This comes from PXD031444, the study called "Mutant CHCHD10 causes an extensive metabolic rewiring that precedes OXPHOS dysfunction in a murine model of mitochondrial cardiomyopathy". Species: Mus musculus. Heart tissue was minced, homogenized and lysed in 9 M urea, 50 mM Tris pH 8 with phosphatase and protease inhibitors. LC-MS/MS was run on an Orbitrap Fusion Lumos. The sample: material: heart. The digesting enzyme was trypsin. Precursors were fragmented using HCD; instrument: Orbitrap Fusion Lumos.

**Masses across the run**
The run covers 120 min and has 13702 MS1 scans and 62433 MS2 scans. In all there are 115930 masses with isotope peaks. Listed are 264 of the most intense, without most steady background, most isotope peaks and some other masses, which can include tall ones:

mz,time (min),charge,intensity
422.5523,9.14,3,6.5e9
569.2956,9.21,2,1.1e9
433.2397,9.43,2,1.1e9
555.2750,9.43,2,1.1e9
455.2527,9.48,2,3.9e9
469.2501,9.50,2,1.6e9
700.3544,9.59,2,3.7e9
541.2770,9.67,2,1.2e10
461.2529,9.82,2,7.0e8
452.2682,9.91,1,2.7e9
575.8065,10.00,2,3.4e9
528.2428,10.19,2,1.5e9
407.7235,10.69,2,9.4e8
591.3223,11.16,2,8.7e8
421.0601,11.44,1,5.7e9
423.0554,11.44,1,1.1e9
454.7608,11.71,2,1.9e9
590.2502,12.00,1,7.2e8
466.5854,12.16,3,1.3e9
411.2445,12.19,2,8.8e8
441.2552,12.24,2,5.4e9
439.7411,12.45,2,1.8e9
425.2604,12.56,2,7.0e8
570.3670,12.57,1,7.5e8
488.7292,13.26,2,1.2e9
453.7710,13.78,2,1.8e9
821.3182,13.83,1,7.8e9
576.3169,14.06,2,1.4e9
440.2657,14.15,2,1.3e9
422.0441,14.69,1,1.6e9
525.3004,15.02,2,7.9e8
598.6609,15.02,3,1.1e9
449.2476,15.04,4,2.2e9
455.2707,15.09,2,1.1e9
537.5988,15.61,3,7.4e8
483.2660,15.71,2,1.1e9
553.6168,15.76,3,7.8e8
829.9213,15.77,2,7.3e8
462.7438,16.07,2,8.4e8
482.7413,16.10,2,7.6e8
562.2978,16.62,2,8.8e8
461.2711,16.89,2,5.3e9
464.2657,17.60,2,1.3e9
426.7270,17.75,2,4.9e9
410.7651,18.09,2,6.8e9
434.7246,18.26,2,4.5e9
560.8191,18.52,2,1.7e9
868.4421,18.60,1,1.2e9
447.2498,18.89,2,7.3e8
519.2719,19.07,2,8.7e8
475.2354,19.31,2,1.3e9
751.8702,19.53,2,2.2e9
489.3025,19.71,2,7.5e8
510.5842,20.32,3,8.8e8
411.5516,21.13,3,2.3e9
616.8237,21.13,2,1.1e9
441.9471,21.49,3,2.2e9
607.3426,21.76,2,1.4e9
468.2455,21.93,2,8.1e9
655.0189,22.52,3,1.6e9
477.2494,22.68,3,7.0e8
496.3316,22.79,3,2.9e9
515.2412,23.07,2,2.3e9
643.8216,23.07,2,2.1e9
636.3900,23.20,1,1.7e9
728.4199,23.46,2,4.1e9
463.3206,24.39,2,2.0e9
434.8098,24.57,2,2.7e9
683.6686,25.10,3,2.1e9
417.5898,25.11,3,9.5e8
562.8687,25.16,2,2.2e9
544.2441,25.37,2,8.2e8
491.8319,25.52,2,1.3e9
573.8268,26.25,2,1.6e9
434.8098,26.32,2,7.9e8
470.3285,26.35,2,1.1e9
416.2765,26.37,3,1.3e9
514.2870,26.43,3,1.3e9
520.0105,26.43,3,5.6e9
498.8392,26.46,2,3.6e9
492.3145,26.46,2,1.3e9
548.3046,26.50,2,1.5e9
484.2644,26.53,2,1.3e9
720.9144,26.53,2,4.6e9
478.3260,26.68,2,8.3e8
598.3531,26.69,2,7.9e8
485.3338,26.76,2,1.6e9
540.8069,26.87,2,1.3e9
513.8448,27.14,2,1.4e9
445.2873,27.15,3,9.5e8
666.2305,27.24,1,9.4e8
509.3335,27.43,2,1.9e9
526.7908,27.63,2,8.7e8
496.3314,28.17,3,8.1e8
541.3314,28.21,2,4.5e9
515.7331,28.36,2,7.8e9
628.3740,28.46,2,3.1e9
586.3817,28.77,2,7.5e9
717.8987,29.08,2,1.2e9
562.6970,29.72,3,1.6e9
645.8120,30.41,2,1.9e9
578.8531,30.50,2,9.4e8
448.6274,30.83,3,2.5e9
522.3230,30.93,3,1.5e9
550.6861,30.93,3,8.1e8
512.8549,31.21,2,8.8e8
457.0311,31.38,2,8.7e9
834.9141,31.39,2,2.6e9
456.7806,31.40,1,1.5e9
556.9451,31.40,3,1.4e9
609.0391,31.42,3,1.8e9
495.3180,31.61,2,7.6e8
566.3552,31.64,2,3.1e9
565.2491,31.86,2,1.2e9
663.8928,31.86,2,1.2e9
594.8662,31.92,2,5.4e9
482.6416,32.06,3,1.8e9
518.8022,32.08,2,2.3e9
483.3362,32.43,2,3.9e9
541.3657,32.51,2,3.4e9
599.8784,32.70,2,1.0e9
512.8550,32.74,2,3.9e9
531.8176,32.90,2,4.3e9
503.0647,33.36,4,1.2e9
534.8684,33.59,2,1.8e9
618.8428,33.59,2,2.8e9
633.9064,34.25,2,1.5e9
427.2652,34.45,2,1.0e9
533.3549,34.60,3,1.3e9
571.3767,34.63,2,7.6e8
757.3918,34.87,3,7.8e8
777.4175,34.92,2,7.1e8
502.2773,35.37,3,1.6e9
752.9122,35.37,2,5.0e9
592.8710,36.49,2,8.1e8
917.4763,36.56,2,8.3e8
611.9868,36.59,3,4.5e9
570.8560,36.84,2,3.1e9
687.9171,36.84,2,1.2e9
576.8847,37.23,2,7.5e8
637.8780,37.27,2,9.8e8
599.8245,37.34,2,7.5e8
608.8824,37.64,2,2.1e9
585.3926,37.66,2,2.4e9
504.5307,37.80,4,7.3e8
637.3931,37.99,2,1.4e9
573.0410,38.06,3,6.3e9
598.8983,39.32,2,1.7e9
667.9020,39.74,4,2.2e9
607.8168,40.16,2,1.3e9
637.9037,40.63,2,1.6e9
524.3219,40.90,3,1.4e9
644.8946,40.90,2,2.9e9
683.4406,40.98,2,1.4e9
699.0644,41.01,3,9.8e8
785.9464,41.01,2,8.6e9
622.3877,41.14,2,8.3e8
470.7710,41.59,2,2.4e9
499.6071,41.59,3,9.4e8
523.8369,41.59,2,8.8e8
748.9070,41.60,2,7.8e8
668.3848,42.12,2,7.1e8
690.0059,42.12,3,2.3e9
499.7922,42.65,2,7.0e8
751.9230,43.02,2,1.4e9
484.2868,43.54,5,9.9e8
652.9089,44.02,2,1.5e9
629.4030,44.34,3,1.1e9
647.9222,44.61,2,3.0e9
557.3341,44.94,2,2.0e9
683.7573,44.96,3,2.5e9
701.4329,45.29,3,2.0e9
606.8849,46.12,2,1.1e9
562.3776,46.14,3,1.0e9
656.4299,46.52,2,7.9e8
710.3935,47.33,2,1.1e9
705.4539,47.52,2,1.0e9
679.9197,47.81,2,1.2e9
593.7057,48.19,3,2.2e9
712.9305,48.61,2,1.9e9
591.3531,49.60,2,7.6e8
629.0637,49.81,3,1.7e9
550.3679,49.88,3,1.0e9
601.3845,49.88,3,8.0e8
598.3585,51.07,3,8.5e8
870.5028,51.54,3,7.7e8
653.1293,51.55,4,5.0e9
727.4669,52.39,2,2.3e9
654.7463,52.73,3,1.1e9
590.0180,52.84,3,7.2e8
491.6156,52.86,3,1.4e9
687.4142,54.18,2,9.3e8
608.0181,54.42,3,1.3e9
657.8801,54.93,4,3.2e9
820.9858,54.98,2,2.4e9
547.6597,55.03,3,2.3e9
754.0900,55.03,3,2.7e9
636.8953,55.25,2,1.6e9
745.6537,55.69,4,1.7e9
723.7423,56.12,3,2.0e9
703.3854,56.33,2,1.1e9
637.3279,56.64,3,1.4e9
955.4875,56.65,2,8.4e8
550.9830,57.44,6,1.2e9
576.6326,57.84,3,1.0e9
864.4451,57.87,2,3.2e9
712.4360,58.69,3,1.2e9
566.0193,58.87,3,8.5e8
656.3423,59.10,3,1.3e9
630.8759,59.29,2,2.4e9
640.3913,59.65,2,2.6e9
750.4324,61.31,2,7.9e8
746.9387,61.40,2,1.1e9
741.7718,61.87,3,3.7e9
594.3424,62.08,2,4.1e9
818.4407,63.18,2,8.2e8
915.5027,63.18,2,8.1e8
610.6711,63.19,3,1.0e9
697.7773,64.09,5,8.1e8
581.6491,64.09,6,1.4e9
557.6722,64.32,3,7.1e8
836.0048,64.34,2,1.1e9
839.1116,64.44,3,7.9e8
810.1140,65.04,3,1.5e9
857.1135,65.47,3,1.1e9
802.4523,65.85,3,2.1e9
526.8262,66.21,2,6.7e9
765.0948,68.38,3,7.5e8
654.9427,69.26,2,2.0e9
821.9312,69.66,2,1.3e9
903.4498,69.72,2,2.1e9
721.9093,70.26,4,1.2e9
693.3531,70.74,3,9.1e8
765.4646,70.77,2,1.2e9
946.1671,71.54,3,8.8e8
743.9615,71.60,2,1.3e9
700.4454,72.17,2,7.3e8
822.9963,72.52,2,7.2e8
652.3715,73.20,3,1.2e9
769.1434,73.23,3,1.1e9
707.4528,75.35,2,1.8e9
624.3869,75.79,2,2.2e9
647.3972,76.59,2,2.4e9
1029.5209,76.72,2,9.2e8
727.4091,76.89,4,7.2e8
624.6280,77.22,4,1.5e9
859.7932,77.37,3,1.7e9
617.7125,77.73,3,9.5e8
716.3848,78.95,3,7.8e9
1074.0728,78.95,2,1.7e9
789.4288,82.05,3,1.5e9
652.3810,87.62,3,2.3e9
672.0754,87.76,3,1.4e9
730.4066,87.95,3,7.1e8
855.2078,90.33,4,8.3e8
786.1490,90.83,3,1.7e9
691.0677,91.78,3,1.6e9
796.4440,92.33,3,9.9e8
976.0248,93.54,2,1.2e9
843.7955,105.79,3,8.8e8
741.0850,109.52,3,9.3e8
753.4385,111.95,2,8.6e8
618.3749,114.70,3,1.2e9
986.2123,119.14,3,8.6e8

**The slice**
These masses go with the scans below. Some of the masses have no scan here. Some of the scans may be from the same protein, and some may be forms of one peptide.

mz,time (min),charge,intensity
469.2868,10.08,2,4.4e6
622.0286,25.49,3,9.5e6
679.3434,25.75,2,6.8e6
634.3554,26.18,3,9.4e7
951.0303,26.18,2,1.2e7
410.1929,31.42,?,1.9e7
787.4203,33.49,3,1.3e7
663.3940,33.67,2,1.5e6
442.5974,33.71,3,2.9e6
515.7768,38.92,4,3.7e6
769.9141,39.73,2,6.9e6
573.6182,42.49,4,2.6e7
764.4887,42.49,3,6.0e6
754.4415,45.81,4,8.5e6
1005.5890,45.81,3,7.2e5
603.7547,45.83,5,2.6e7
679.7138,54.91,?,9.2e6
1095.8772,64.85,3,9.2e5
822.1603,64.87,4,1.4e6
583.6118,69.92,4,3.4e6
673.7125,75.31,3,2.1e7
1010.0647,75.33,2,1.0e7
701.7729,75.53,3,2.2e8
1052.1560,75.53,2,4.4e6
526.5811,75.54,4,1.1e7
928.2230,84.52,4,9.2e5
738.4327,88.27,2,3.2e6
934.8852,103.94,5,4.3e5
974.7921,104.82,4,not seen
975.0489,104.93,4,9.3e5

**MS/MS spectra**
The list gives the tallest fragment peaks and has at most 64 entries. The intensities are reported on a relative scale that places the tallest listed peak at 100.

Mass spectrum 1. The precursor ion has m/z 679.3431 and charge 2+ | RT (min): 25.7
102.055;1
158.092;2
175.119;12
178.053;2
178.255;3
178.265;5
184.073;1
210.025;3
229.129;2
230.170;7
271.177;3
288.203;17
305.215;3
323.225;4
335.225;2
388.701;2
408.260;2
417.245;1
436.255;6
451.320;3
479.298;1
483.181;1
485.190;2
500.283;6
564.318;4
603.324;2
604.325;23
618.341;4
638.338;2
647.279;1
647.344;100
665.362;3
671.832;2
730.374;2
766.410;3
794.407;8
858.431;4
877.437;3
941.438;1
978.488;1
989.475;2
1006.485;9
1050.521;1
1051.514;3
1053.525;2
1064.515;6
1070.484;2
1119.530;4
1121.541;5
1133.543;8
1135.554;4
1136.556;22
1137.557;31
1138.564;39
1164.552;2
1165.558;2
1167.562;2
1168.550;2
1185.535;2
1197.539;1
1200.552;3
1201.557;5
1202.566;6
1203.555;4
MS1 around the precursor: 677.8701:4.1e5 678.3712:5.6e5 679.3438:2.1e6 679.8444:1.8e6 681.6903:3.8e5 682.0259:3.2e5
What each peak is: 102.055 imm E, 158.092 y1-NH3+, 175.119 y1+, 271.177 y2-NH3+, 288.203 y2+, 305.215 tag ion, 408.260 a1+, 417.245 y3+, 436.255 b1+, 500.283 y4-CH4SO+, 564.318 b2+, 647.344 b3-H2O+, 665.362 b3+, 730.374 y6-CH4SO+, 766.410 a4+, 794.407 b4+, 858.431 y7-CH4SO+, 877.437 b5-CH4SO+, 941.438 b5+, 1006.485 b6-CH4SO+, 1070.484 b6+, 1165.558 b7-H2O+
Potential peptides:
1) [+304.2071]-MQTEM[+15.9949]ELR (confidence 99%)
Protein: Histone-lysine N-methyltransferase Smyd1 (Smyd1, P97443)

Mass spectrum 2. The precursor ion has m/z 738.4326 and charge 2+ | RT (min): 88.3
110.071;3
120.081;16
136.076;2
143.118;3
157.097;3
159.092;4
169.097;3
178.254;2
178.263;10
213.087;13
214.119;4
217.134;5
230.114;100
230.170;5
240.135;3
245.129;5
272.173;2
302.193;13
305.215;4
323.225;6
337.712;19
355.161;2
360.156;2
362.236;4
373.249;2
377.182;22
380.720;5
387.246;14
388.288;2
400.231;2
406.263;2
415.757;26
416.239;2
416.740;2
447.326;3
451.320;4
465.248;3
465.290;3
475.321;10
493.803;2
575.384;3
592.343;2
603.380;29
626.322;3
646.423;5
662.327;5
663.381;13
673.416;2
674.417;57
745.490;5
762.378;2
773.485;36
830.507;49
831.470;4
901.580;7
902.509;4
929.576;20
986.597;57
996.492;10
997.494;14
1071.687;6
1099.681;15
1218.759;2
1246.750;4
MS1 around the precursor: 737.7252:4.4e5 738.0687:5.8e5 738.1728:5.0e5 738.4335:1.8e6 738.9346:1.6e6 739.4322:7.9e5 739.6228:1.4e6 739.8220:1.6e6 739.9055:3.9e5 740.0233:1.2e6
What each peak is: 120.081 imm F, 157.097 internal-VG, 213.087 y2-NH3+, 214.119 internal-GVG, 217.134 internal-FP-CO, 230.114 y2+, 245.129 internal-FP, 305.215 tag ion, 360.156 y3-NH3+, 362.236 b1+, 377.182 y3+, 447.326 a2+, 475.321 b2+, 575.384 a3+, 603.380 b3+, 646.423 a4+, 674.417 b4+, 745.490 a5+, 773.485 b5+, 830.507 b6+, 901.580 a7+, 929.576 b7+, 986.597 b8+, 1071.687 a9+, 1099.681 b9+, 1218.759 a10+, 1246.750 b10+
Potential peptides:
1) [+304.2071]-GLQAVGVGIFPN (confidence 99%)
Protein: Histone-lysine N-methyltransferase Smyd1 (Smyd1, P97443)

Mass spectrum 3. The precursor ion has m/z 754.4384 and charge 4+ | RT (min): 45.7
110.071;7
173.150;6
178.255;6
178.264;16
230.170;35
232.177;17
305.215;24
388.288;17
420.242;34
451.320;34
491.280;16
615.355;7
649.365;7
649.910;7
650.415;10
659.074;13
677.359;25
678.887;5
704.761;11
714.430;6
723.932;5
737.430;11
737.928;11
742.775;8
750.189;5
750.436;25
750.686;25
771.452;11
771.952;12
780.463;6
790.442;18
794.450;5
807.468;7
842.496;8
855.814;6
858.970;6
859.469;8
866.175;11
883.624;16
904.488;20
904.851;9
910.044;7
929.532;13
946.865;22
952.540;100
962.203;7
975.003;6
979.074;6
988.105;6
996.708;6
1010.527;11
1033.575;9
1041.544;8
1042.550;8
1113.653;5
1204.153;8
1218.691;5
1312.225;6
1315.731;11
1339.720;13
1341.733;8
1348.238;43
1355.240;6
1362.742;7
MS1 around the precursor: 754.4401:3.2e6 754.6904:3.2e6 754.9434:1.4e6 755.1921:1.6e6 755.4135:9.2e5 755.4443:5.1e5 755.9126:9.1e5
What each peak is: 110.071 imm H, 305.215 tag ion, 420.242 b1+, 451.320 y1+, 491.280 b2+, 649.365 a3+, 649.910 y6++, 650.415 y6++ isotope, 677.359 b3+, 714.430 y7++, 737.430 b7++, 737.928 b7++ isotope, 750.189 precursor-NH3++++, 771.452 y8++, 771.952 y8++ isotope, 790.442 b4+, 794.450 b8++, 858.970 b9++, 859.469 b9++ isotope, 883.624 y2+, 904.488 b5+, 996.708 y3+, 1041.544 b6+, 1042.550 b6+ isotope
Potential peptides:
1) [+304.2071]-DAWLNHK[+304.2071]NEC[+57.0215]AAIK[+304.2071]K[+304.2071] (confidence 99%)
Protein: Histone-lysine N-methyltransferase Smyd1 (Smyd1, P97443)

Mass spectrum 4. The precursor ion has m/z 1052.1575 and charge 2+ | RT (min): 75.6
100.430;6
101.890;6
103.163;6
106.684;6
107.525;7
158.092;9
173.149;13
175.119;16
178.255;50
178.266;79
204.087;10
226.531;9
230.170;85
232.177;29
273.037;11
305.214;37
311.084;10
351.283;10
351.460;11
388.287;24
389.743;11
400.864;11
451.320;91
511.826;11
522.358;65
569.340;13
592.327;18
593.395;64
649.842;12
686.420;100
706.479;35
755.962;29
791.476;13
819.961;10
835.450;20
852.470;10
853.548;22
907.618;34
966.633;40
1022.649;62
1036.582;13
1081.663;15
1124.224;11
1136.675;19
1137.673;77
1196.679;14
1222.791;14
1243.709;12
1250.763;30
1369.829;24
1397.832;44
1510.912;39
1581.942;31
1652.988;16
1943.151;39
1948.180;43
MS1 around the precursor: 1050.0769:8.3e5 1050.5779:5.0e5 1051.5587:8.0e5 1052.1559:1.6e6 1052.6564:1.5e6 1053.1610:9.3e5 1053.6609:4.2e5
What each peak is: 305.214 tag ion, 451.320 y1+, 522.358 y2+, 569.340 b5++, 593.395 y3+, 706.479 y4+, 755.962 b8++, 791.476 b9++, 853.548 y5+, 907.618 b3+, 966.633 y6+, 1022.649 b4+, 1081.663 y7+, 1137.673 b5+, 1196.679 y8+, 1250.763 b6+, 1369.829 a7+, 1397.832 b7+, 1510.912 b8+, 1581.942 b9+, 1652.988 b10+
Potential peptides:
1) [+304.2071]-GLK[+304.2071]DDLFLAAK[+304.2071] (confidence 99%)
Protein: Histone-lysine N-methyltransferase Smyd1 (Smyd1, P97443)

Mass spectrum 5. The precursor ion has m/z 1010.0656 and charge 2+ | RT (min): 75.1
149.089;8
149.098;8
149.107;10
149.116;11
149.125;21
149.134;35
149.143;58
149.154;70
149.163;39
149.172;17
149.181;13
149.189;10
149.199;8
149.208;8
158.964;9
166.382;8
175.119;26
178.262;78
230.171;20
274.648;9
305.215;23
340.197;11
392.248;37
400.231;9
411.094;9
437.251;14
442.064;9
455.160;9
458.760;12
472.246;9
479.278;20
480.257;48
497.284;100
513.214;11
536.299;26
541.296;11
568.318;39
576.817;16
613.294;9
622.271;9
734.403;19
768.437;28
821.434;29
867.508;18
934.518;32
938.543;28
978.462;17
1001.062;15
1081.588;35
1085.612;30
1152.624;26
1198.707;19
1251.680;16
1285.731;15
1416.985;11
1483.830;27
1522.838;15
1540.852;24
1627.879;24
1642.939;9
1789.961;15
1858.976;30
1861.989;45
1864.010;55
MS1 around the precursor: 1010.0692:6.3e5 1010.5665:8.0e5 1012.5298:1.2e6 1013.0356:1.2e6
What each peak is: 175.119 y1+, 305.215 tag ion, 392.248 b1+, 400.231 y4+, 479.278 b2+, 480.257 y5-NH3+, 497.284 y5+, 536.299 b3+, 568.318 y6+, 734.403 b5+, 768.437 y8+, 821.434 b6+, 867.508 y9+, 934.518 b7+, 938.543 y10+, 1001.062 precursor-H2O++, 1081.588 b8+, 1085.612 y11+, 1152.624 b9+, 1198.707 y12+, 1251.680 b10+, 1285.731 y13+, 1483.830 y15+, 1522.838 b13+, 1540.852 y16+, 1627.879 y17+
Potential peptides:
1) [+304.2071]-SSGPTSLFAVTVAPPGAR (confidence 99%)
Protein: Heterogeneous nuclear ribonucleoprotein U (Hnrnpu, Q8VEK3)

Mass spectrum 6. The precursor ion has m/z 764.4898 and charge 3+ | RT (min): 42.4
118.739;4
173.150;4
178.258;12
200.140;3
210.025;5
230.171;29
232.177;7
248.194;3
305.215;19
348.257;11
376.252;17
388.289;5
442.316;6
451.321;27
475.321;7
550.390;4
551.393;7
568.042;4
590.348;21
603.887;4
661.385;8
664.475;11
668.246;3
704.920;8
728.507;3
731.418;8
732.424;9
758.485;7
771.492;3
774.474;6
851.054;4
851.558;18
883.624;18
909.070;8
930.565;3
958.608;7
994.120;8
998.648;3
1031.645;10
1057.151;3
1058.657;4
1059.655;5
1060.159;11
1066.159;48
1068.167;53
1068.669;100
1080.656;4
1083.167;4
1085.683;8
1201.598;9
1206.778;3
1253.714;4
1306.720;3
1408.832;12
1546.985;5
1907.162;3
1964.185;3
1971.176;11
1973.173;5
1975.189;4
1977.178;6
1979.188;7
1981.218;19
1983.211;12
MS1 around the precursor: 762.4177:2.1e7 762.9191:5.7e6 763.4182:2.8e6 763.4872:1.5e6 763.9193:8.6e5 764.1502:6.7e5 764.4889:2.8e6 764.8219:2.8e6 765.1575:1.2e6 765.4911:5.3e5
What each peak is: 305.215 tag ion, 348.257 a1+, 376.252 b1+, 442.316 y2++, 451.321 y1+, 475.321 b2+, 568.042 y7+++, 590.348 b3+, 603.887 b6++, 661.385 b4+, 704.920 b8++, 758.485 precursor-H2O+++, 774.474 b5+, 851.558 y7++, 883.624 y2+, 909.070 y8++, 958.608 y9++, 998.648 y3+, 1085.683 y4+, 1206.778 b6+, 1408.832 b8+
Potential peptides:
1) [+304.2071]-AVDALK[+304.2071]SDK[+304.2071]K[+304.2071] (confidence 99%)
Protein: Methylglutaconyl-CoA hydratase, mitochondrial (Auh, Q9JLZ3)

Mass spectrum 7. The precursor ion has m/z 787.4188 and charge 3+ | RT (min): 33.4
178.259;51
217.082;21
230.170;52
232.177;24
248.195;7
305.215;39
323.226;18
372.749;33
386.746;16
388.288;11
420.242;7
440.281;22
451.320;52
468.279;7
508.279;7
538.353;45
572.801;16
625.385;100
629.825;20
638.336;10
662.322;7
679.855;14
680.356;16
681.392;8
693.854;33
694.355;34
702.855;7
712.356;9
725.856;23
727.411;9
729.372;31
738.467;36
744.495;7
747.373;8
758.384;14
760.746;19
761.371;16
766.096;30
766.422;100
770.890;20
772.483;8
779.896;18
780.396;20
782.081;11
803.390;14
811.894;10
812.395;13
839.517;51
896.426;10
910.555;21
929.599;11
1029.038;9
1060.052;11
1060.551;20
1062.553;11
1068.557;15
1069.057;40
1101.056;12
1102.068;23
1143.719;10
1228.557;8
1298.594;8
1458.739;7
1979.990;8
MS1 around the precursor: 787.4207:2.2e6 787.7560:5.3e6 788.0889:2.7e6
What each peak is: 217.082 b2+, 305.215 tag ion, 451.320 y1+, 538.353 y2+, 625.385 y3+, 738.467 y4+, 761.371 b15++, 803.390 b16-NH3++, 811.894 b16++, 812.395 b16++ isotope, 839.517 y5+
Potential peptides:
1) ESLHM[+15.9949]SALNSAPPAVTISSK[+304.2071] (confidence 75%)
2) ESLH[+15.9949]MSALNSAPPAVTISSK[+304.2071] (confidence 5%)
Protein: Myopalladin (Mypn, Q5DTJ9), if the peptide is right

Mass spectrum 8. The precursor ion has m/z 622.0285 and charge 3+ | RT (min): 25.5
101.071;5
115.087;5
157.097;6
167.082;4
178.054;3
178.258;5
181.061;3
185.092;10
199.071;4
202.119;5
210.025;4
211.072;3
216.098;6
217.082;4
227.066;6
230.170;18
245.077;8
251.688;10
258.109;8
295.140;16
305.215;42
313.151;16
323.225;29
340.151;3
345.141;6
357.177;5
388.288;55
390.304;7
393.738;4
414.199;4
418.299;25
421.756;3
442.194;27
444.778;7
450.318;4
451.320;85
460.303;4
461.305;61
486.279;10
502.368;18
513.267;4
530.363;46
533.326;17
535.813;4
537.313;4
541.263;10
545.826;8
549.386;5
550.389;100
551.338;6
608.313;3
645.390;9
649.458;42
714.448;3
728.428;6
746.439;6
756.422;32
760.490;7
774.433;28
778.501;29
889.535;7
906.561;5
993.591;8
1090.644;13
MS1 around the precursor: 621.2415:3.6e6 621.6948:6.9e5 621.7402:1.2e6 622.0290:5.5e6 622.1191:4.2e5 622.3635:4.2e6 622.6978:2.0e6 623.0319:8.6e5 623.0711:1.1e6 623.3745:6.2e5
What each peak is: 101.071 imm Q, 157.097 internal-PS-CO, 167.082 internal-PS-H2O, 185.092 internal-PS, 216.098 internal-SQ, 217.082 a2+, 227.066 b2-H2O+, 245.077 b2+, 258.109 internal-QE, 295.140 internal-PSQ-H2O, 305.215 tag ion, 313.151 internal-PSQ, 345.141 internal-SQE, 357.177 internal-QEV, 442.194 internal-PSQE, 444.778 y5-H2O++, 451.320 y1+, 502.368 internal-PK[+304.2071]-CO, 530.363 internal-PK[+304.2071], 537.313 y7-NH3++, 541.263 internal-PSQEV, 545.826 y7++, 550.389 y2+, 608.313 b8++, 645.390 internal-DPK[+304.2071], 649.458 y3+, 714.448 internal-PK[+304.2071]PS, 746.439 a4+, 756.422 b4-H2O+, 760.490 y4-H2O+, 774.433 b4+, 778.501 y4+, 889.535 y5-NH3+, 906.561 y5+, 993.591 y6+, 1090.644 y7+
Potential peptides:
1) EDPK[+304.2071]PSQEVVK[+304.2071] (confidence 99%)
Protein: Histone-lysine N-methyltransferase Smyd1 (Smyd1, P97443)

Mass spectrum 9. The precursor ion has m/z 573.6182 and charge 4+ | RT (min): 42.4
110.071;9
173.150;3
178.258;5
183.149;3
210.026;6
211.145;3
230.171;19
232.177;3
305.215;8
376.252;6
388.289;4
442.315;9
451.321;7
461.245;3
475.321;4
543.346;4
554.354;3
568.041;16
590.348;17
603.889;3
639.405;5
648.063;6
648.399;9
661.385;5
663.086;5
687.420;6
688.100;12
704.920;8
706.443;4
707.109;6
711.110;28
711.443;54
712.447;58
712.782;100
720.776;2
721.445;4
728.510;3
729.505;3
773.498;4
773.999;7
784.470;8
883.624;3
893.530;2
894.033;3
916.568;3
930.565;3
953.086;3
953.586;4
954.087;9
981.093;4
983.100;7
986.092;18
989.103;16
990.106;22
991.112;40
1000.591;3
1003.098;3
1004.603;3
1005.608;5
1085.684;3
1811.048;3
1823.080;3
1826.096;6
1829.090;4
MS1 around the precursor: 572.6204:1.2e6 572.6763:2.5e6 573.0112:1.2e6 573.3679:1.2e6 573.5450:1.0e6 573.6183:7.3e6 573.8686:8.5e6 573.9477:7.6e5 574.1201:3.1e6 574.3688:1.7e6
Same neutral mass as scan 6, at another charge and at about the same time. The peaks in common include scan 6's b4+, b6++, b8++, y1+, y2+, y2++, y4+ and y7+++.
What each peak is: 305.215 tag ion, 376.252 b1+, 442.315 y2++, 451.321 y1+, 475.321 b2+, 543.346 y4++, 568.041 y7+++, 590.348 b3+, 603.889 b6++, 639.405 y9+++, 661.385 b4+, 704.920 b8++, 883.624 y2+, 1085.684 y4+
Potential peptides:
1) [+304.2071]-AVDALK[+304.2071]SDK[+304.2071]K[+304.2071] (confidence 90%)
Protein: Methylglutaconyl-CoA hydratase, mitochondrial (Auh, Q9JLZ3)

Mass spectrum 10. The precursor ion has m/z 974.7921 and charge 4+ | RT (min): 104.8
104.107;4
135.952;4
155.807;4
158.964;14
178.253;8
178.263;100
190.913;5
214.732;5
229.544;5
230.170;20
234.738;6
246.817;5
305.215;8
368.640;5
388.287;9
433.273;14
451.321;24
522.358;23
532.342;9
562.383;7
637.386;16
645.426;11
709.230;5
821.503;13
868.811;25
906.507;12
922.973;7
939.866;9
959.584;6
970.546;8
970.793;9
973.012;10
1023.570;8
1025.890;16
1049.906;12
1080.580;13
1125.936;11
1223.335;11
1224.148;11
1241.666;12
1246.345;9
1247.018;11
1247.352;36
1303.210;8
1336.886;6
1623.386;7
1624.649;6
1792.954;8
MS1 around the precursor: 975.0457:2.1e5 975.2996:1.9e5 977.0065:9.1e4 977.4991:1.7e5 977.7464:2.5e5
What each peak is: 305.215 tag ion, 433.273 b1+, 451.321 y1+, 522.358 y2+, 532.342 b2+, 637.386 y3+, 645.426 b3+, 821.503 y5+, 868.811 b17+++, 906.507 b18+++, 922.973 b13++, 970.546 precursor-NH3++++, 970.793 precursor-NH3++++ isotope, 1023.570 y7+, 1025.890 b22+++, 1080.580 y8+
Potential peptides:
1) [+304.2071]-QVLQAGC[+57.0215]SRPWQEVLK[+304.2071]DLVGSDALDAK[+304.2071] (confidence 90%)
Protein: Angiotensin-converting enzyme (Ace, P09470)

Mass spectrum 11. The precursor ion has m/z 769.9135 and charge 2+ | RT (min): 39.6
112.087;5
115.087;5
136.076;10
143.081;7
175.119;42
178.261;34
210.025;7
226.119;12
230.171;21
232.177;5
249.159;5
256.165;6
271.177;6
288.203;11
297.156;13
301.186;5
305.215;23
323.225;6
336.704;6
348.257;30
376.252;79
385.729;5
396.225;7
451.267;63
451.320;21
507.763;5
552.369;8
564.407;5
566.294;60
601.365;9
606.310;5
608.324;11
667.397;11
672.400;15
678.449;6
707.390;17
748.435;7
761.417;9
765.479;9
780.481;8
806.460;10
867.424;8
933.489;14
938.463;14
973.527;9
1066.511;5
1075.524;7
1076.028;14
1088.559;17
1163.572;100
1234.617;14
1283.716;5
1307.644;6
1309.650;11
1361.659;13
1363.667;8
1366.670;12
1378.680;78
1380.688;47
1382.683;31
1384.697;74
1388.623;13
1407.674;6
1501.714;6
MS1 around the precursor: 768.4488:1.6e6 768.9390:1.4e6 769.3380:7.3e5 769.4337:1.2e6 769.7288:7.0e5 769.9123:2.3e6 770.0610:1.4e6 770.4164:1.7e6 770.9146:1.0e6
What each peak is: 112.087 imm R-NH3, 136.076 imm Y, 175.119 y1+, 226.119 internal-PQ, 271.177 y2-NH3+, 288.203 y2+, 297.156 internal-PQA, 305.215 tag ion, 348.257 a1+, 376.252 b1+, 396.225 internal-PQAV, 451.267 y3+, 566.294 y4+, 601.365 b3+, 672.400 b4+, 867.424 y7+, 938.463 y8+, 973.527 b7+, 1066.511 y9+, 1088.559 b8+, 1163.572 y10+
Potential peptides:
1) [+304.2071]-APQAVSDDYIR (confidence 99%)
Protein: Myopalladin (Mypn, Q5DTJ9)

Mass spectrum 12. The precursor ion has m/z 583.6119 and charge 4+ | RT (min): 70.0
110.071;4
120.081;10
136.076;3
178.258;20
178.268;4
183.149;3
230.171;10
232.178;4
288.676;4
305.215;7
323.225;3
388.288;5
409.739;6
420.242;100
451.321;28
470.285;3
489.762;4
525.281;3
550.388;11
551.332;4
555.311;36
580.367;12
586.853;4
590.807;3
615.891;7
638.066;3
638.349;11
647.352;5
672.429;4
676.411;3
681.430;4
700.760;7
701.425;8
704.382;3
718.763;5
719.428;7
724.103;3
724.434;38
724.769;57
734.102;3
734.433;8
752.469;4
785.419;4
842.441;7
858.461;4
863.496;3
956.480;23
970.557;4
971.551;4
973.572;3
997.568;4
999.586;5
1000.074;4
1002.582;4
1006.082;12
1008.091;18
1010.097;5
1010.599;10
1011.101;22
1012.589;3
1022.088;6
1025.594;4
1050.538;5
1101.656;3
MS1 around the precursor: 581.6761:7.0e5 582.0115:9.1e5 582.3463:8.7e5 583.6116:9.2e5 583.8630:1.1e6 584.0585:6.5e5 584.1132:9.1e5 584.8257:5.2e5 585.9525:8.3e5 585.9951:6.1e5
What each peak is: 120.081 imm F, 288.676 b2++, 305.215 tag ion, 409.739 b4++, 420.242 b1+, 451.321 y1+, 551.332 b7++, 580.367 y2+, 586.853 b8++, 615.891 y5++, 638.066 y11+++, 672.429 y6++, 858.461 b5-NH3+, 970.557 b6-H2O+, 971.551 b6-NH3+, 1101.656 b7+
Potential peptides:
1) [+304.2071]-DRLEGLLAFK[+304.2071]EK[+304.2071] (confidence 99%)
Protein: Methylglutaconyl-CoA hydratase, mitochondrial (Auh, Q9JLZ3)

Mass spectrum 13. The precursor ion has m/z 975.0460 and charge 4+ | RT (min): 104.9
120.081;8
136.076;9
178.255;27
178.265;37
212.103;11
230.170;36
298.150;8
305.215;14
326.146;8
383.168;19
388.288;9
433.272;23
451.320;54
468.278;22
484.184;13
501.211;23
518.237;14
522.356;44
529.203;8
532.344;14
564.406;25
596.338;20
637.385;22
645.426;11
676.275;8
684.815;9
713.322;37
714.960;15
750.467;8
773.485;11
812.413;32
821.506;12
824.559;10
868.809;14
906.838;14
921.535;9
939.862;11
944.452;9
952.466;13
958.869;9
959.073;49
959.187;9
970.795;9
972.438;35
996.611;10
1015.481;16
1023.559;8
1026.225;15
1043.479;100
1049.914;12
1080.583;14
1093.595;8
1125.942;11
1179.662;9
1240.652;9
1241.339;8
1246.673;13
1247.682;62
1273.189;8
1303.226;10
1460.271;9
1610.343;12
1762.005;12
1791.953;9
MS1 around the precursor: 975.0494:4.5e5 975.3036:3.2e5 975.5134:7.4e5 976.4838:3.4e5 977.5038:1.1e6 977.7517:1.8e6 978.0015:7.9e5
What each peak is: 305.215 tag ion, 433.272 b1+, 451.320 y1+, 522.356 y2+, 532.344 b2+, 637.385 y3+, 645.426 b3+, 750.467 y4+, 773.485 b4+, 821.506 y5+, 868.809 b17+++, 1023.559 y7+, 1080.583 y8+, 1179.662 y9+
Potential peptides:
1) [+304.2071]-QVLQAGC[+57.0215]SRPWQEVLK[+304.2071]DLVGSDALDAK[+304.2071] at M+1 (confidence 95%)
Protein: Angiotensin-converting enzyme (Ace, P09470)

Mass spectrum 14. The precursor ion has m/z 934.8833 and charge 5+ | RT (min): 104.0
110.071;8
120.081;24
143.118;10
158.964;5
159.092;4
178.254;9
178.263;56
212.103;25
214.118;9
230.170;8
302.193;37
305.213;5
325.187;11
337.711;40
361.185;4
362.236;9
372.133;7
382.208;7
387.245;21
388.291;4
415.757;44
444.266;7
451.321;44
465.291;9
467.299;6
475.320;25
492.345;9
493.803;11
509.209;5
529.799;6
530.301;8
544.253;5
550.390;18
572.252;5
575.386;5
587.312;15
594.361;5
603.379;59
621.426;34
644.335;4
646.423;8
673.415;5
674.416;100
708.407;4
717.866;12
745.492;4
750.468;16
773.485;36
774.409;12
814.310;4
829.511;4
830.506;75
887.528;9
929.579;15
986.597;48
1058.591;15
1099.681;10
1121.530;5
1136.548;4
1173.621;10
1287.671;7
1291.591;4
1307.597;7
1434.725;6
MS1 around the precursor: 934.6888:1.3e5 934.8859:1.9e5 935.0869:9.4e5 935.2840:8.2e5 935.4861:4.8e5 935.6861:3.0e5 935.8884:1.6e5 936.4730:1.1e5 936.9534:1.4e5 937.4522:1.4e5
Relative to scan 2, the neutral mass is about 3194.53 Da heavier. Shared peaks include scan 2's b2+, b3+, b4+, b5+, b6+, b7+, b8+ and b9+.
What each peak is: 110.071 imm H, 120.081 imm F, 159.092 imm W, 212.103 internal-PN, 214.118 internal-VN, 305.213 tag ion, 325.187 internal-PNL, 362.236 b1+, 372.133 internal-PNC[+57.0215], 382.208 internal-PNLG, 444.266 y5++, 451.321 y1+, 475.320 b2+, 529.799 y7++, 530.301 y7++ isotope, 550.390 y2+, 572.252 internal-PNC[+57.0215]TV, 575.386 a3+, 587.312 y8++, 594.361 internal-PNLGLV, 603.379 b3+, 621.426 y3+, 644.335 y9++, 646.423 a4+, 674.416 b4+, 717.866 y10++, 745.492 a5+, 750.468 y4+, 773.485 b5+, 774.409 y11++, 830.506 b6+, 887.528 y5+, 929.579 b7+, 986.597 b8+, 1058.591 y7+, 1099.681 b9+, 1173.621 y8+, 1287.671 y9+, 1434.725 y10+
Potential peptides:
1) [+304.2071]-GLQAVGVGIFPNLGLVNHDC[+57.0215]WPNC[+57.0215]TVIFNN[+0.9840]GNHEAVK[+304.2071] (confidence 98%)
Protein: Histone-lysine N-methyltransferase Smyd1 (Smyd1, P97443)

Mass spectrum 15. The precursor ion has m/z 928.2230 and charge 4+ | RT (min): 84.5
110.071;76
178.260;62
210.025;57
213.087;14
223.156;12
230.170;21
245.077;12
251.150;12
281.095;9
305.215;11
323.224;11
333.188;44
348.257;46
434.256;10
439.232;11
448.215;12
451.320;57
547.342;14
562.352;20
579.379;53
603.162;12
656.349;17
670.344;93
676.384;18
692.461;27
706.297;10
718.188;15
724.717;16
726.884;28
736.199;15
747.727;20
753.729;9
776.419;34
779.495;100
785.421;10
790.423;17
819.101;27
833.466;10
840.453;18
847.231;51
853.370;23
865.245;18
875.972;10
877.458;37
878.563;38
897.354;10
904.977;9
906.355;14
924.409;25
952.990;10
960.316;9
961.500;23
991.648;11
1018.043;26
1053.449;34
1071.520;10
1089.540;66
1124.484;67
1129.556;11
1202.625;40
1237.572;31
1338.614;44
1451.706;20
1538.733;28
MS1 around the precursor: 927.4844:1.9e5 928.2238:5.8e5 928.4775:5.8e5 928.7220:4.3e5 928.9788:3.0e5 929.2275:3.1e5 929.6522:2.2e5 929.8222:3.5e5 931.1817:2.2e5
What each peak is: 110.071 imm H, 213.087 internal-PD, 223.156 internal-IH-CO, 245.077 internal-ED, 251.150 internal-IH, 305.215 tag ion, 333.188 y3+, 434.256 b1+, 439.232 internal-HSLT, 448.215 y4+, 547.342 b2+, 670.344 b9++, 676.384 b3+, 706.297 y6+, 724.717 b17+++, 726.884 b10++, 753.729 b18+++, 776.419 b11++, 790.423 b4+, 840.453 b12++, 853.370 y7+, 875.972 b13++, 877.458 b5+, 924.409 y8+, 952.990 b15-NH3++, 961.500 b15++, 1018.043 b16++, 1053.449 y9+, 1071.520 b7-H2O+, 1089.540 b7+, 1124.484 y10+, 1129.556 y21++, 1202.625 b8+, 1237.572 y11+, 1338.614 y12+, 1451.706 y13+, 1538.733 y14+
Potential peptides:
1) [+304.2071]-ELENSPDIHIVQAGNLHSLTIAEAFEEDTGR (confidence 99%)
Protein: Myopalladin (Mypn, Q5DTJ9)

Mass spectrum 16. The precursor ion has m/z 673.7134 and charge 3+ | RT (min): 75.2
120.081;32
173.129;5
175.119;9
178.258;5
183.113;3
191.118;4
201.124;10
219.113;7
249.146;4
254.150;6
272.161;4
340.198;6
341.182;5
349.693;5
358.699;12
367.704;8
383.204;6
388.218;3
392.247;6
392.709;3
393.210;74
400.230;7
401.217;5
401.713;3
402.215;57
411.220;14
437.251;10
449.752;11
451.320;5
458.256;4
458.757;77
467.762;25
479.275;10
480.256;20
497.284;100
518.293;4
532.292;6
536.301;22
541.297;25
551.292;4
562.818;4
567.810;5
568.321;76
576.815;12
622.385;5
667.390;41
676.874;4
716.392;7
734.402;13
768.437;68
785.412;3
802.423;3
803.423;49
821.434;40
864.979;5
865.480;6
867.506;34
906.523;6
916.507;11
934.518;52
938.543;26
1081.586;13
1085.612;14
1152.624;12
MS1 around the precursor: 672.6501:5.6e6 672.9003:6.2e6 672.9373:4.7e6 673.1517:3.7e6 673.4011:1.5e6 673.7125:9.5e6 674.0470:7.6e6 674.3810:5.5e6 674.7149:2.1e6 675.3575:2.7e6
The same neutral mass as scan 5, in a different charge state and at about the same time. Recurring here: scan 5's y1+, y4+, y5+, y6+, y8+, y9+, y10+ and y11+.
What each peak is: 120.081 imm F, 173.129 internal-SL-CO, 175.119 y1+, 183.113 internal-SL-H2O, 191.118 internal-FA-CO, 201.124 internal-SL, 219.113 internal-FA, 249.146 y5++, 254.150 internal-AVT-H2O, 272.161 internal-AVT, 383.204 y4-NH3+, 392.247 b1+, 400.230 y4+, 479.275 b2+, 480.256 y5-NH3+, 497.284 y5+, 518.293 b3-H2O+, 536.301 b3+, 551.292 y6-NH3+, 568.321 y6+, 667.390 y7+, 716.392 b5-H2O+, 734.402 b5+, 768.437 y8+, 803.423 b6-H2O+, 821.434 b6+, 867.506 y9+, 906.523 a7+, 916.507 b7-H2O+, 934.518 b7+, 938.543 y10+, 1081.586 b8+, 1085.612 y11+, 1152.624 b9+
Potential peptides:
1) [+304.2071]-SSGPTSLFAVTVAPPGAR (confidence 99%)
Protein: Heterogeneous nuclear ribonucleoprotein U (Hnrnpu, Q8VEK3)

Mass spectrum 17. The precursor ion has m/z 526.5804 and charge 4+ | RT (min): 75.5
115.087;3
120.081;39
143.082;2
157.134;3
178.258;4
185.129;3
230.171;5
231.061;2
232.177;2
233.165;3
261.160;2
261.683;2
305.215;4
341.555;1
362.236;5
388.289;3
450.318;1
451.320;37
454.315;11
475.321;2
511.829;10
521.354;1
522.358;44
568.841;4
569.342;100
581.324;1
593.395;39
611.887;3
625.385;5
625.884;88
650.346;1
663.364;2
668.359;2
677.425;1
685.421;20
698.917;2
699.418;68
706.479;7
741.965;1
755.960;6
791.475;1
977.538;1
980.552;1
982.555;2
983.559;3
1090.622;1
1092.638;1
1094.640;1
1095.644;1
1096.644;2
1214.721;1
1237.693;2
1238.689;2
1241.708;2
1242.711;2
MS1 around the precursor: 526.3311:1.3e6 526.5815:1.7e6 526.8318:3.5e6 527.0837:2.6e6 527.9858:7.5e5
The same neutral mass as scan 4, at another charge and at about the same time. Recurring here: that scan's b5++, b8++, b9++, y1+, y2+, y3+ and y4+.
What each peak is: 115.087 internal-AA-CO, 120.081 imm F, 143.082 internal-AA, 157.134 internal-LA-CO, 185.129 internal-LA, 231.061 internal-DD, 233.165 internal-LF-CO, 261.160 internal-LF, 261.683 y2++, 305.215 tag ion, 362.236 b1+, 451.320 y1+, 454.315 b3++, 475.321 b2+, 511.829 b4++, 522.358 y2+, 569.342 b5++, 593.395 y3+, 625.884 b6++, 663.364 internal-K[+304.2071]DD, 699.418 b7++, 706.479 y4+, 755.960 b8++, 791.475 b9++
Potential peptides:
1) [+304.2071]-GLK[+304.2071]DDLFLAAK[+304.2071] (confidence 99%)
Protein: Histone-lysine N-methyltransferase Smyd1 (Smyd1, P97443)

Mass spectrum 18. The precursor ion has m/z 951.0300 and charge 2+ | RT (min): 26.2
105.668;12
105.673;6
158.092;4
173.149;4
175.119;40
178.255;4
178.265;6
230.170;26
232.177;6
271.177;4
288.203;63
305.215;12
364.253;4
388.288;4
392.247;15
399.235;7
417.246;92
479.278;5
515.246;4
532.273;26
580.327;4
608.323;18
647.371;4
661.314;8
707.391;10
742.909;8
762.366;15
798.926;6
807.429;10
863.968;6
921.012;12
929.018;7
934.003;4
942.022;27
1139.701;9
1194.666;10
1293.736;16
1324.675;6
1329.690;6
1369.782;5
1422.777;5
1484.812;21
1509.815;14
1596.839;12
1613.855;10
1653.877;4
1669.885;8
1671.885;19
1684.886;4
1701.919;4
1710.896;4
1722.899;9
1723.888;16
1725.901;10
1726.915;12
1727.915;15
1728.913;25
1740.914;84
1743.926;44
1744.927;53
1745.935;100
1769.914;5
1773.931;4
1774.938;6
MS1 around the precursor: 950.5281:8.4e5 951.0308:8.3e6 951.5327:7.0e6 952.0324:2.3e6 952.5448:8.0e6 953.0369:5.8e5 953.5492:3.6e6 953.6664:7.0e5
What each peak is: 158.092 y1-NH3+, 175.119 y1+, 271.177 y2-NH3+, 288.203 y2+, 305.215 tag ion, 364.253 a1+, 392.247 b1+, 399.235 y3-H2O+, 417.246 y3+, 479.278 b2+, 515.246 y4-NH3+, 532.273 y4+, 580.327 a3+, 608.323 b3+, 647.371 y8++, 661.314 y5+, 707.391 b4+, 742.909 b8++, 762.366 y6+, 807.429 b9++, 863.968 b10++, 942.022 precursor-H2O++, 1139.701 b5+, 1194.666 y7+, 1293.736 y8+, 1369.782 b7+, 1422.777 y9+, 1484.812 b8+, 1509.815 y10+, 1596.839 b9-NH3+, 1613.855 b9+
Potential peptides:
1) [+304.2071]-SSEVK[+304.2071]TEDELR (confidence 99%)
Protein: Methylglutaconyl-CoA hydratase, mitochondrial (Auh, Q9JLZ3)

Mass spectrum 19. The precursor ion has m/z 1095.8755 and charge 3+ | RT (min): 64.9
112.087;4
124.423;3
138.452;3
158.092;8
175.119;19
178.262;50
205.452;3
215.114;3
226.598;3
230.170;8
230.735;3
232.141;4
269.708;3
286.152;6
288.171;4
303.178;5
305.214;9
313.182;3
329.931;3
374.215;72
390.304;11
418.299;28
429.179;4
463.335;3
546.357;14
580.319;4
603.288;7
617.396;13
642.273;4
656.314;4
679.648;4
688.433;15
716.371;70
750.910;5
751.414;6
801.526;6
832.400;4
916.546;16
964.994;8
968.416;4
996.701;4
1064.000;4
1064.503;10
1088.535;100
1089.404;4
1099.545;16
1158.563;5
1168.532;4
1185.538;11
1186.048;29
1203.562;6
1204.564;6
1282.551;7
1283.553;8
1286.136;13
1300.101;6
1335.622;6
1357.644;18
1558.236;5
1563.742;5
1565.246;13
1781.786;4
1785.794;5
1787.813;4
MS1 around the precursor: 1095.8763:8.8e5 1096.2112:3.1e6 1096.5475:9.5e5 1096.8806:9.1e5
What each peak is: 112.087 imm R-NH3, 158.092 y1-NH3+, 175.119 y1+, 215.114 y2-NH3+, 232.141 y2+, 286.152 y3-NH3+, 303.178 y3+, 305.214 tag ion, 374.215 y4+, 390.304 a1+, 418.299 b1+, 429.179 internal-PAME, 546.357 b2+, 603.288 y7+, 617.396 b3+, 688.433 b4+, 716.371 y8+, 750.910 b12++, 751.414 b12++ isotope, 801.526 b5+, 916.546 b6+, 964.994 b16++, 1064.000 y23++, 1064.503 y23++ isotope, 1088.535 y12+, 1099.545 b19++, 1185.538 y25++, 1186.048 y25++ isotope, 1203.562 y13+, 1204.564 y13+ isotope, 1357.644 y15+, 1785.794 y19+
Potential peptides:
1) [+304.2071]-LQAALDNEAGGRPAMEPGN[+0.9840]GSLDLGGDAAGR (confidence 99%)
Protein: Heterogeneous nuclear ribonucleoprotein U (Hnrnpu, Q8VEK3)

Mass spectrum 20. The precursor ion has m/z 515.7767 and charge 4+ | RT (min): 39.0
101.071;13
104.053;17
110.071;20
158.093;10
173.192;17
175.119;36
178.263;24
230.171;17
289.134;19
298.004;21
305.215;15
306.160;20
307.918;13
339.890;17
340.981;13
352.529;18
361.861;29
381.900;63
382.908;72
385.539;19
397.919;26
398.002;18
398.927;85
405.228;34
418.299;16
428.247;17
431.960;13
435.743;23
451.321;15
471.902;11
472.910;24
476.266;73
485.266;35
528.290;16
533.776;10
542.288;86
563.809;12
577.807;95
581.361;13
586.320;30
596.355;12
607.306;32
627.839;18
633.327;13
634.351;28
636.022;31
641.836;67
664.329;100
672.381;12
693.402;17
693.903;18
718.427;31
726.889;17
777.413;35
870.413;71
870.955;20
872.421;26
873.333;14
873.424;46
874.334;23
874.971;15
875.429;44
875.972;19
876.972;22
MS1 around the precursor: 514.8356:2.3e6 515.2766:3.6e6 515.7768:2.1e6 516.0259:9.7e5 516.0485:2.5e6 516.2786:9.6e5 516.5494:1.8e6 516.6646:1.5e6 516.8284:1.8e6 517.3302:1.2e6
What each peak is: 101.071 imm Q, 104.053 imm M, 110.071 imm H, 158.093 y1-NH3+, 175.119 y1+, 289.134 y2-NH3+, 305.215 tag ion, 306.160 y2+, 361.861 b6+++, 385.539 b7+++, 405.228 y3+, 418.299 b1+, 428.247 b4++, 476.266 y4+, 485.266 b5++, 533.776 b6-NH3++, 542.288 b6++, 577.807 b7++, 581.361 b2+, 607.306 y5+, 633.327 b8-NH3++, 641.836 b8++, 664.329 y6+, 718.427 b3+, 726.889 b10++, 777.413 y7+
Potential peptides:
1) [+304.2071]-LYHHNNAQLGMAVMR at M+1 (confidence 90%)
Protein: Histone-lysine N-methyltransferase Smyd1 (Smyd1, P97443)

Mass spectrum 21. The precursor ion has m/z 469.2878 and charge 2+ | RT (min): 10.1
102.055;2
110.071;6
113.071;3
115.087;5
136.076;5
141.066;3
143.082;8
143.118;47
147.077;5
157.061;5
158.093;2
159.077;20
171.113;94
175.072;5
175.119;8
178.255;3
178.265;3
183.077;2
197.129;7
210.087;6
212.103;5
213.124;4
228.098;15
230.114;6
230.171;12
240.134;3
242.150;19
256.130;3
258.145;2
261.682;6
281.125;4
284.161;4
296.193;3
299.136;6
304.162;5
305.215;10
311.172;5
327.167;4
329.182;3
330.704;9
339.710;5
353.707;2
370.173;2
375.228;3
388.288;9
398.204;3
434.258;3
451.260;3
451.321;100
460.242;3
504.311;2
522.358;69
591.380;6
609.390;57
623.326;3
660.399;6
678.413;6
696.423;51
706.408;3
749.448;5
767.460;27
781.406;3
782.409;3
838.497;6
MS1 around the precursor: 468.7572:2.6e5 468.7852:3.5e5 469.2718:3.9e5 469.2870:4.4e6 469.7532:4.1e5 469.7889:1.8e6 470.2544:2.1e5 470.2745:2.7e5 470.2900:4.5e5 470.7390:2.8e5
What each peak is: 115.087 internal-AA-CO, 141.066 internal-AS-H2O, 143.082 internal-AA, 143.118 a2+, 147.077 internal-SS-CO, 157.061 internal-SS-H2O, 159.077 internal-AS, 171.113 b2+, 175.072 internal-SS, 212.103 internal-AAS-H2O, 230.114 internal-AAS, 242.150 b3+, 305.215 tag ion, 311.172 b4-H2O+, 329.182 b4+, 339.710 y4-H2O++, 375.228 y5-H2O++, 398.204 b5-H2O+, 451.321 y1+, 522.358 y2+, 591.380 y3-H2O+, 609.390 y3+, 678.413 y4-H2O+, 696.423 y4+, 749.448 y5-H2O+, 767.460 y5+, 838.497 y6+
Potential peptides:
1) VAASSAK[+304.2071] (confidence 99%)
Protein: Methylglutaconyl-CoA hydratase, mitochondrial (Auh, Q9JLZ3)

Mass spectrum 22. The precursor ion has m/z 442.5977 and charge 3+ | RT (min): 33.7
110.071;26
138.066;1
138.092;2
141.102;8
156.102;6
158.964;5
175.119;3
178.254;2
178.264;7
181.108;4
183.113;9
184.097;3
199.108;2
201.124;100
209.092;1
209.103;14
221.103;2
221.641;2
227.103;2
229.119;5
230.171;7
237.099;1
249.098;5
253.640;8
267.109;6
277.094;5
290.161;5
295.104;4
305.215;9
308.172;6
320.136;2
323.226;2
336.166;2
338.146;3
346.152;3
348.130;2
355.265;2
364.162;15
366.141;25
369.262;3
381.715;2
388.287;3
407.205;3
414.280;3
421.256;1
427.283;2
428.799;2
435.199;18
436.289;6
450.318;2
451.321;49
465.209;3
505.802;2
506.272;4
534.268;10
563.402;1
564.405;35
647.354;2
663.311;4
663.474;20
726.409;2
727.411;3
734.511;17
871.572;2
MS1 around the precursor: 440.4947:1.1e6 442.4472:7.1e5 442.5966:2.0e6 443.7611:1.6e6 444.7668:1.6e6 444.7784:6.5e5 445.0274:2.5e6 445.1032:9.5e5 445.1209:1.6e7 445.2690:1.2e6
What each peak is: 110.071 imm H, 181.108 internal-HA-CO, 199.108 internal-PE-CO, 201.124 a2+, 209.092 internal-PE-H2O, 209.103 internal-HA, 227.103 internal-PE, 229.119 b2+, 249.098 internal-EH-H2O, 267.109 internal-EH, 305.215 tag ion, 308.172 internal-HAV, 320.136 internal-EHA-H2O, 338.146 internal-EHA, 346.152 internal-PEH-H2O, 364.162 internal-PEH, 421.256 internal-HAVL, 435.199 internal-PEHA, 436.289 y5++, 451.321 y1+, 534.268 internal-PEHAV, 564.405 y2+, 647.354 internal-PEHAVL, 663.311 b6+, 663.474 y3+, 734.511 y4+, 871.572 y5+
Potential peptides:
1) DLPEHAVLK[+304.2071] (confidence 99%)
Protein: Heterogeneous nuclear ribonucleoprotein U (Hnrnpu, Q8VEK3)

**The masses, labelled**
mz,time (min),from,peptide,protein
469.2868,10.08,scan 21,VAASSAK[+304.2071],Auh
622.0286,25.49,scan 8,EDPK[+304.2071]PSQEVVK[+304.2071],Smyd1
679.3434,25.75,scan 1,[+304.2071]-MQTEM[+15.9949]ELR,Smyd1
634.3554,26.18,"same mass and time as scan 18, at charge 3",[+304.2071]-SSEVK[+304.2071]TEDELR,Auh
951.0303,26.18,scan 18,[+304.2071]-SSEVK[+304.2071]TEDELR,Auh
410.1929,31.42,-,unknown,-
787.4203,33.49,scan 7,ESLHM[+15.9949]SALNSAPPAVTISSK[+304.2071] (uncertain),"Mypn, if the peptide is right"
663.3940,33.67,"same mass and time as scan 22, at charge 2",DLPEHAVLK[+304.2071],Hnrnpu
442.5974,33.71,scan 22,DLPEHAVLK[+304.2071],Hnrnpu
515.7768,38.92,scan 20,[+304.2071]-LYHHNNAQLGMAVMR at M+1,Smyd1
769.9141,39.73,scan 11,[+304.2071]-APQAVSDDYIR,Mypn
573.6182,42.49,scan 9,[+304.2071]-AVDALK[+304.2071]SDK[+304.2071]K[+304.2071],Auh
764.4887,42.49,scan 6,[+304.2071]-AVDALK[+304.2071]SDK[+304.2071]K[+304.2071],Auh
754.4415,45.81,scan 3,[+304.2071]-DAWLNHK[+304.2071]NEC[+57.0215]AAIK[+304.2071]K[+304.2071],Smyd1
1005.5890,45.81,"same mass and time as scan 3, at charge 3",[+304.2071]-DAWLNHK[+304.2071]NEC[+57.0215]AAIK[+304.2071]K[+304.2071],Smyd1
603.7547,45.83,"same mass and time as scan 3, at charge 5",[+304.2071]-DAWLNHK[+304.2071]NEC[+57.0215]AAIK[+304.2071]K[+304.2071],Smyd1
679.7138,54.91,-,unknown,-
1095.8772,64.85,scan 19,[+304.2071]-LQAALDNEAGGRPAMEPGN[+0.9840]GSLDLGGDAAGR,Hnrnpu
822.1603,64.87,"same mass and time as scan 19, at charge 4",[+304.2071]-LQAALDNEAGGRPAMEPGN[+0.9840]GSLDLGGDAAGR,Hnrnpu
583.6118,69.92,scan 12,[+304.2071]-DRLEGLLAFK[+304.2071]EK[+304.2071],Auh
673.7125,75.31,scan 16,[+304.2071]-SSGPTSLFAVTVAPPGAR,Hnrnpu
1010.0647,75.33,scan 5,[+304.2071]-SSGPTSLFAVTVAPPGAR,Hnrnpu
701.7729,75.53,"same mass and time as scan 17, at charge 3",[+304.2071]-GLK[+304.2071]DDLFLAAK[+304.2071],Smyd1
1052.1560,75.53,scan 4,[+304.2071]-GLK[+304.2071]DDLFLAAK[+304.2071],Smyd1
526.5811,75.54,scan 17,[+304.2071]-GLK[+304.2071]DDLFLAAK[+304.2071],Smyd1
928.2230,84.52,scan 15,[+304.2071]-ELENSPDIHIVQAGNLHSLTIAEAFEEDTGR,Mypn
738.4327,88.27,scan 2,[+304.2071]-GLQAVGVGIFPN,Smyd1
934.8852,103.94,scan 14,[+304.2071]-GLQAVGVGIFPNLGLVNHDC[+57.0215]WPNC[+57.0215]TVIFNN[+0.9840]GNHEAVK[+304.2071],Smyd1
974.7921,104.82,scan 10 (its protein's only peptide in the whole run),[+304.2071]-QVLQAGC[+57.0215]SRPWQEVLK[+304.2071]DLVGSDALDAK[+304.2071],Ace (rests on one peptide)
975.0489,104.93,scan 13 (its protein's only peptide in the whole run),[+304.2071]-QVLQAGC[+57.0215]SRPWQEVLK[+304.2071]DLVGSDALDAK[+304.2071] at M+1,Ace (rests on one peptide)

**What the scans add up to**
- Scans 1, 2, 3, 4, 8, 14, 17 and 20: 7 peptides of Histone-lysine N-methyltransferase Smyd1 (Smyd1, P97443). These scans cover residues 81-95, 189-225, 282-303, 384-398 and 442-449 of its 490 residues.
- Scans 5, 16, 19 and 22: 3 peptides of Heterogeneous nuclear ribonucleoprotein U (Hnrnpu, Q8VEK3). These scans cover residues 38-68, 182-199 and 603-611 of its 800 residues.
- Scans 6, 9, 12, 18 and 21: 4 peptides of Methylglutaconyl-CoA hydratase, mitochondrial (Auh, Q9JLZ3). These scans cover residues 43-53, 89-98, 173-179 and 295-306 of its 314 residues.
- Scans 11 and 15: 2 peptides of Myopalladin (Mypn, Q5DTJ9). These scans cover residues 306-336 and 863-873 of its 1315 residues. Scan 7 may belong here too.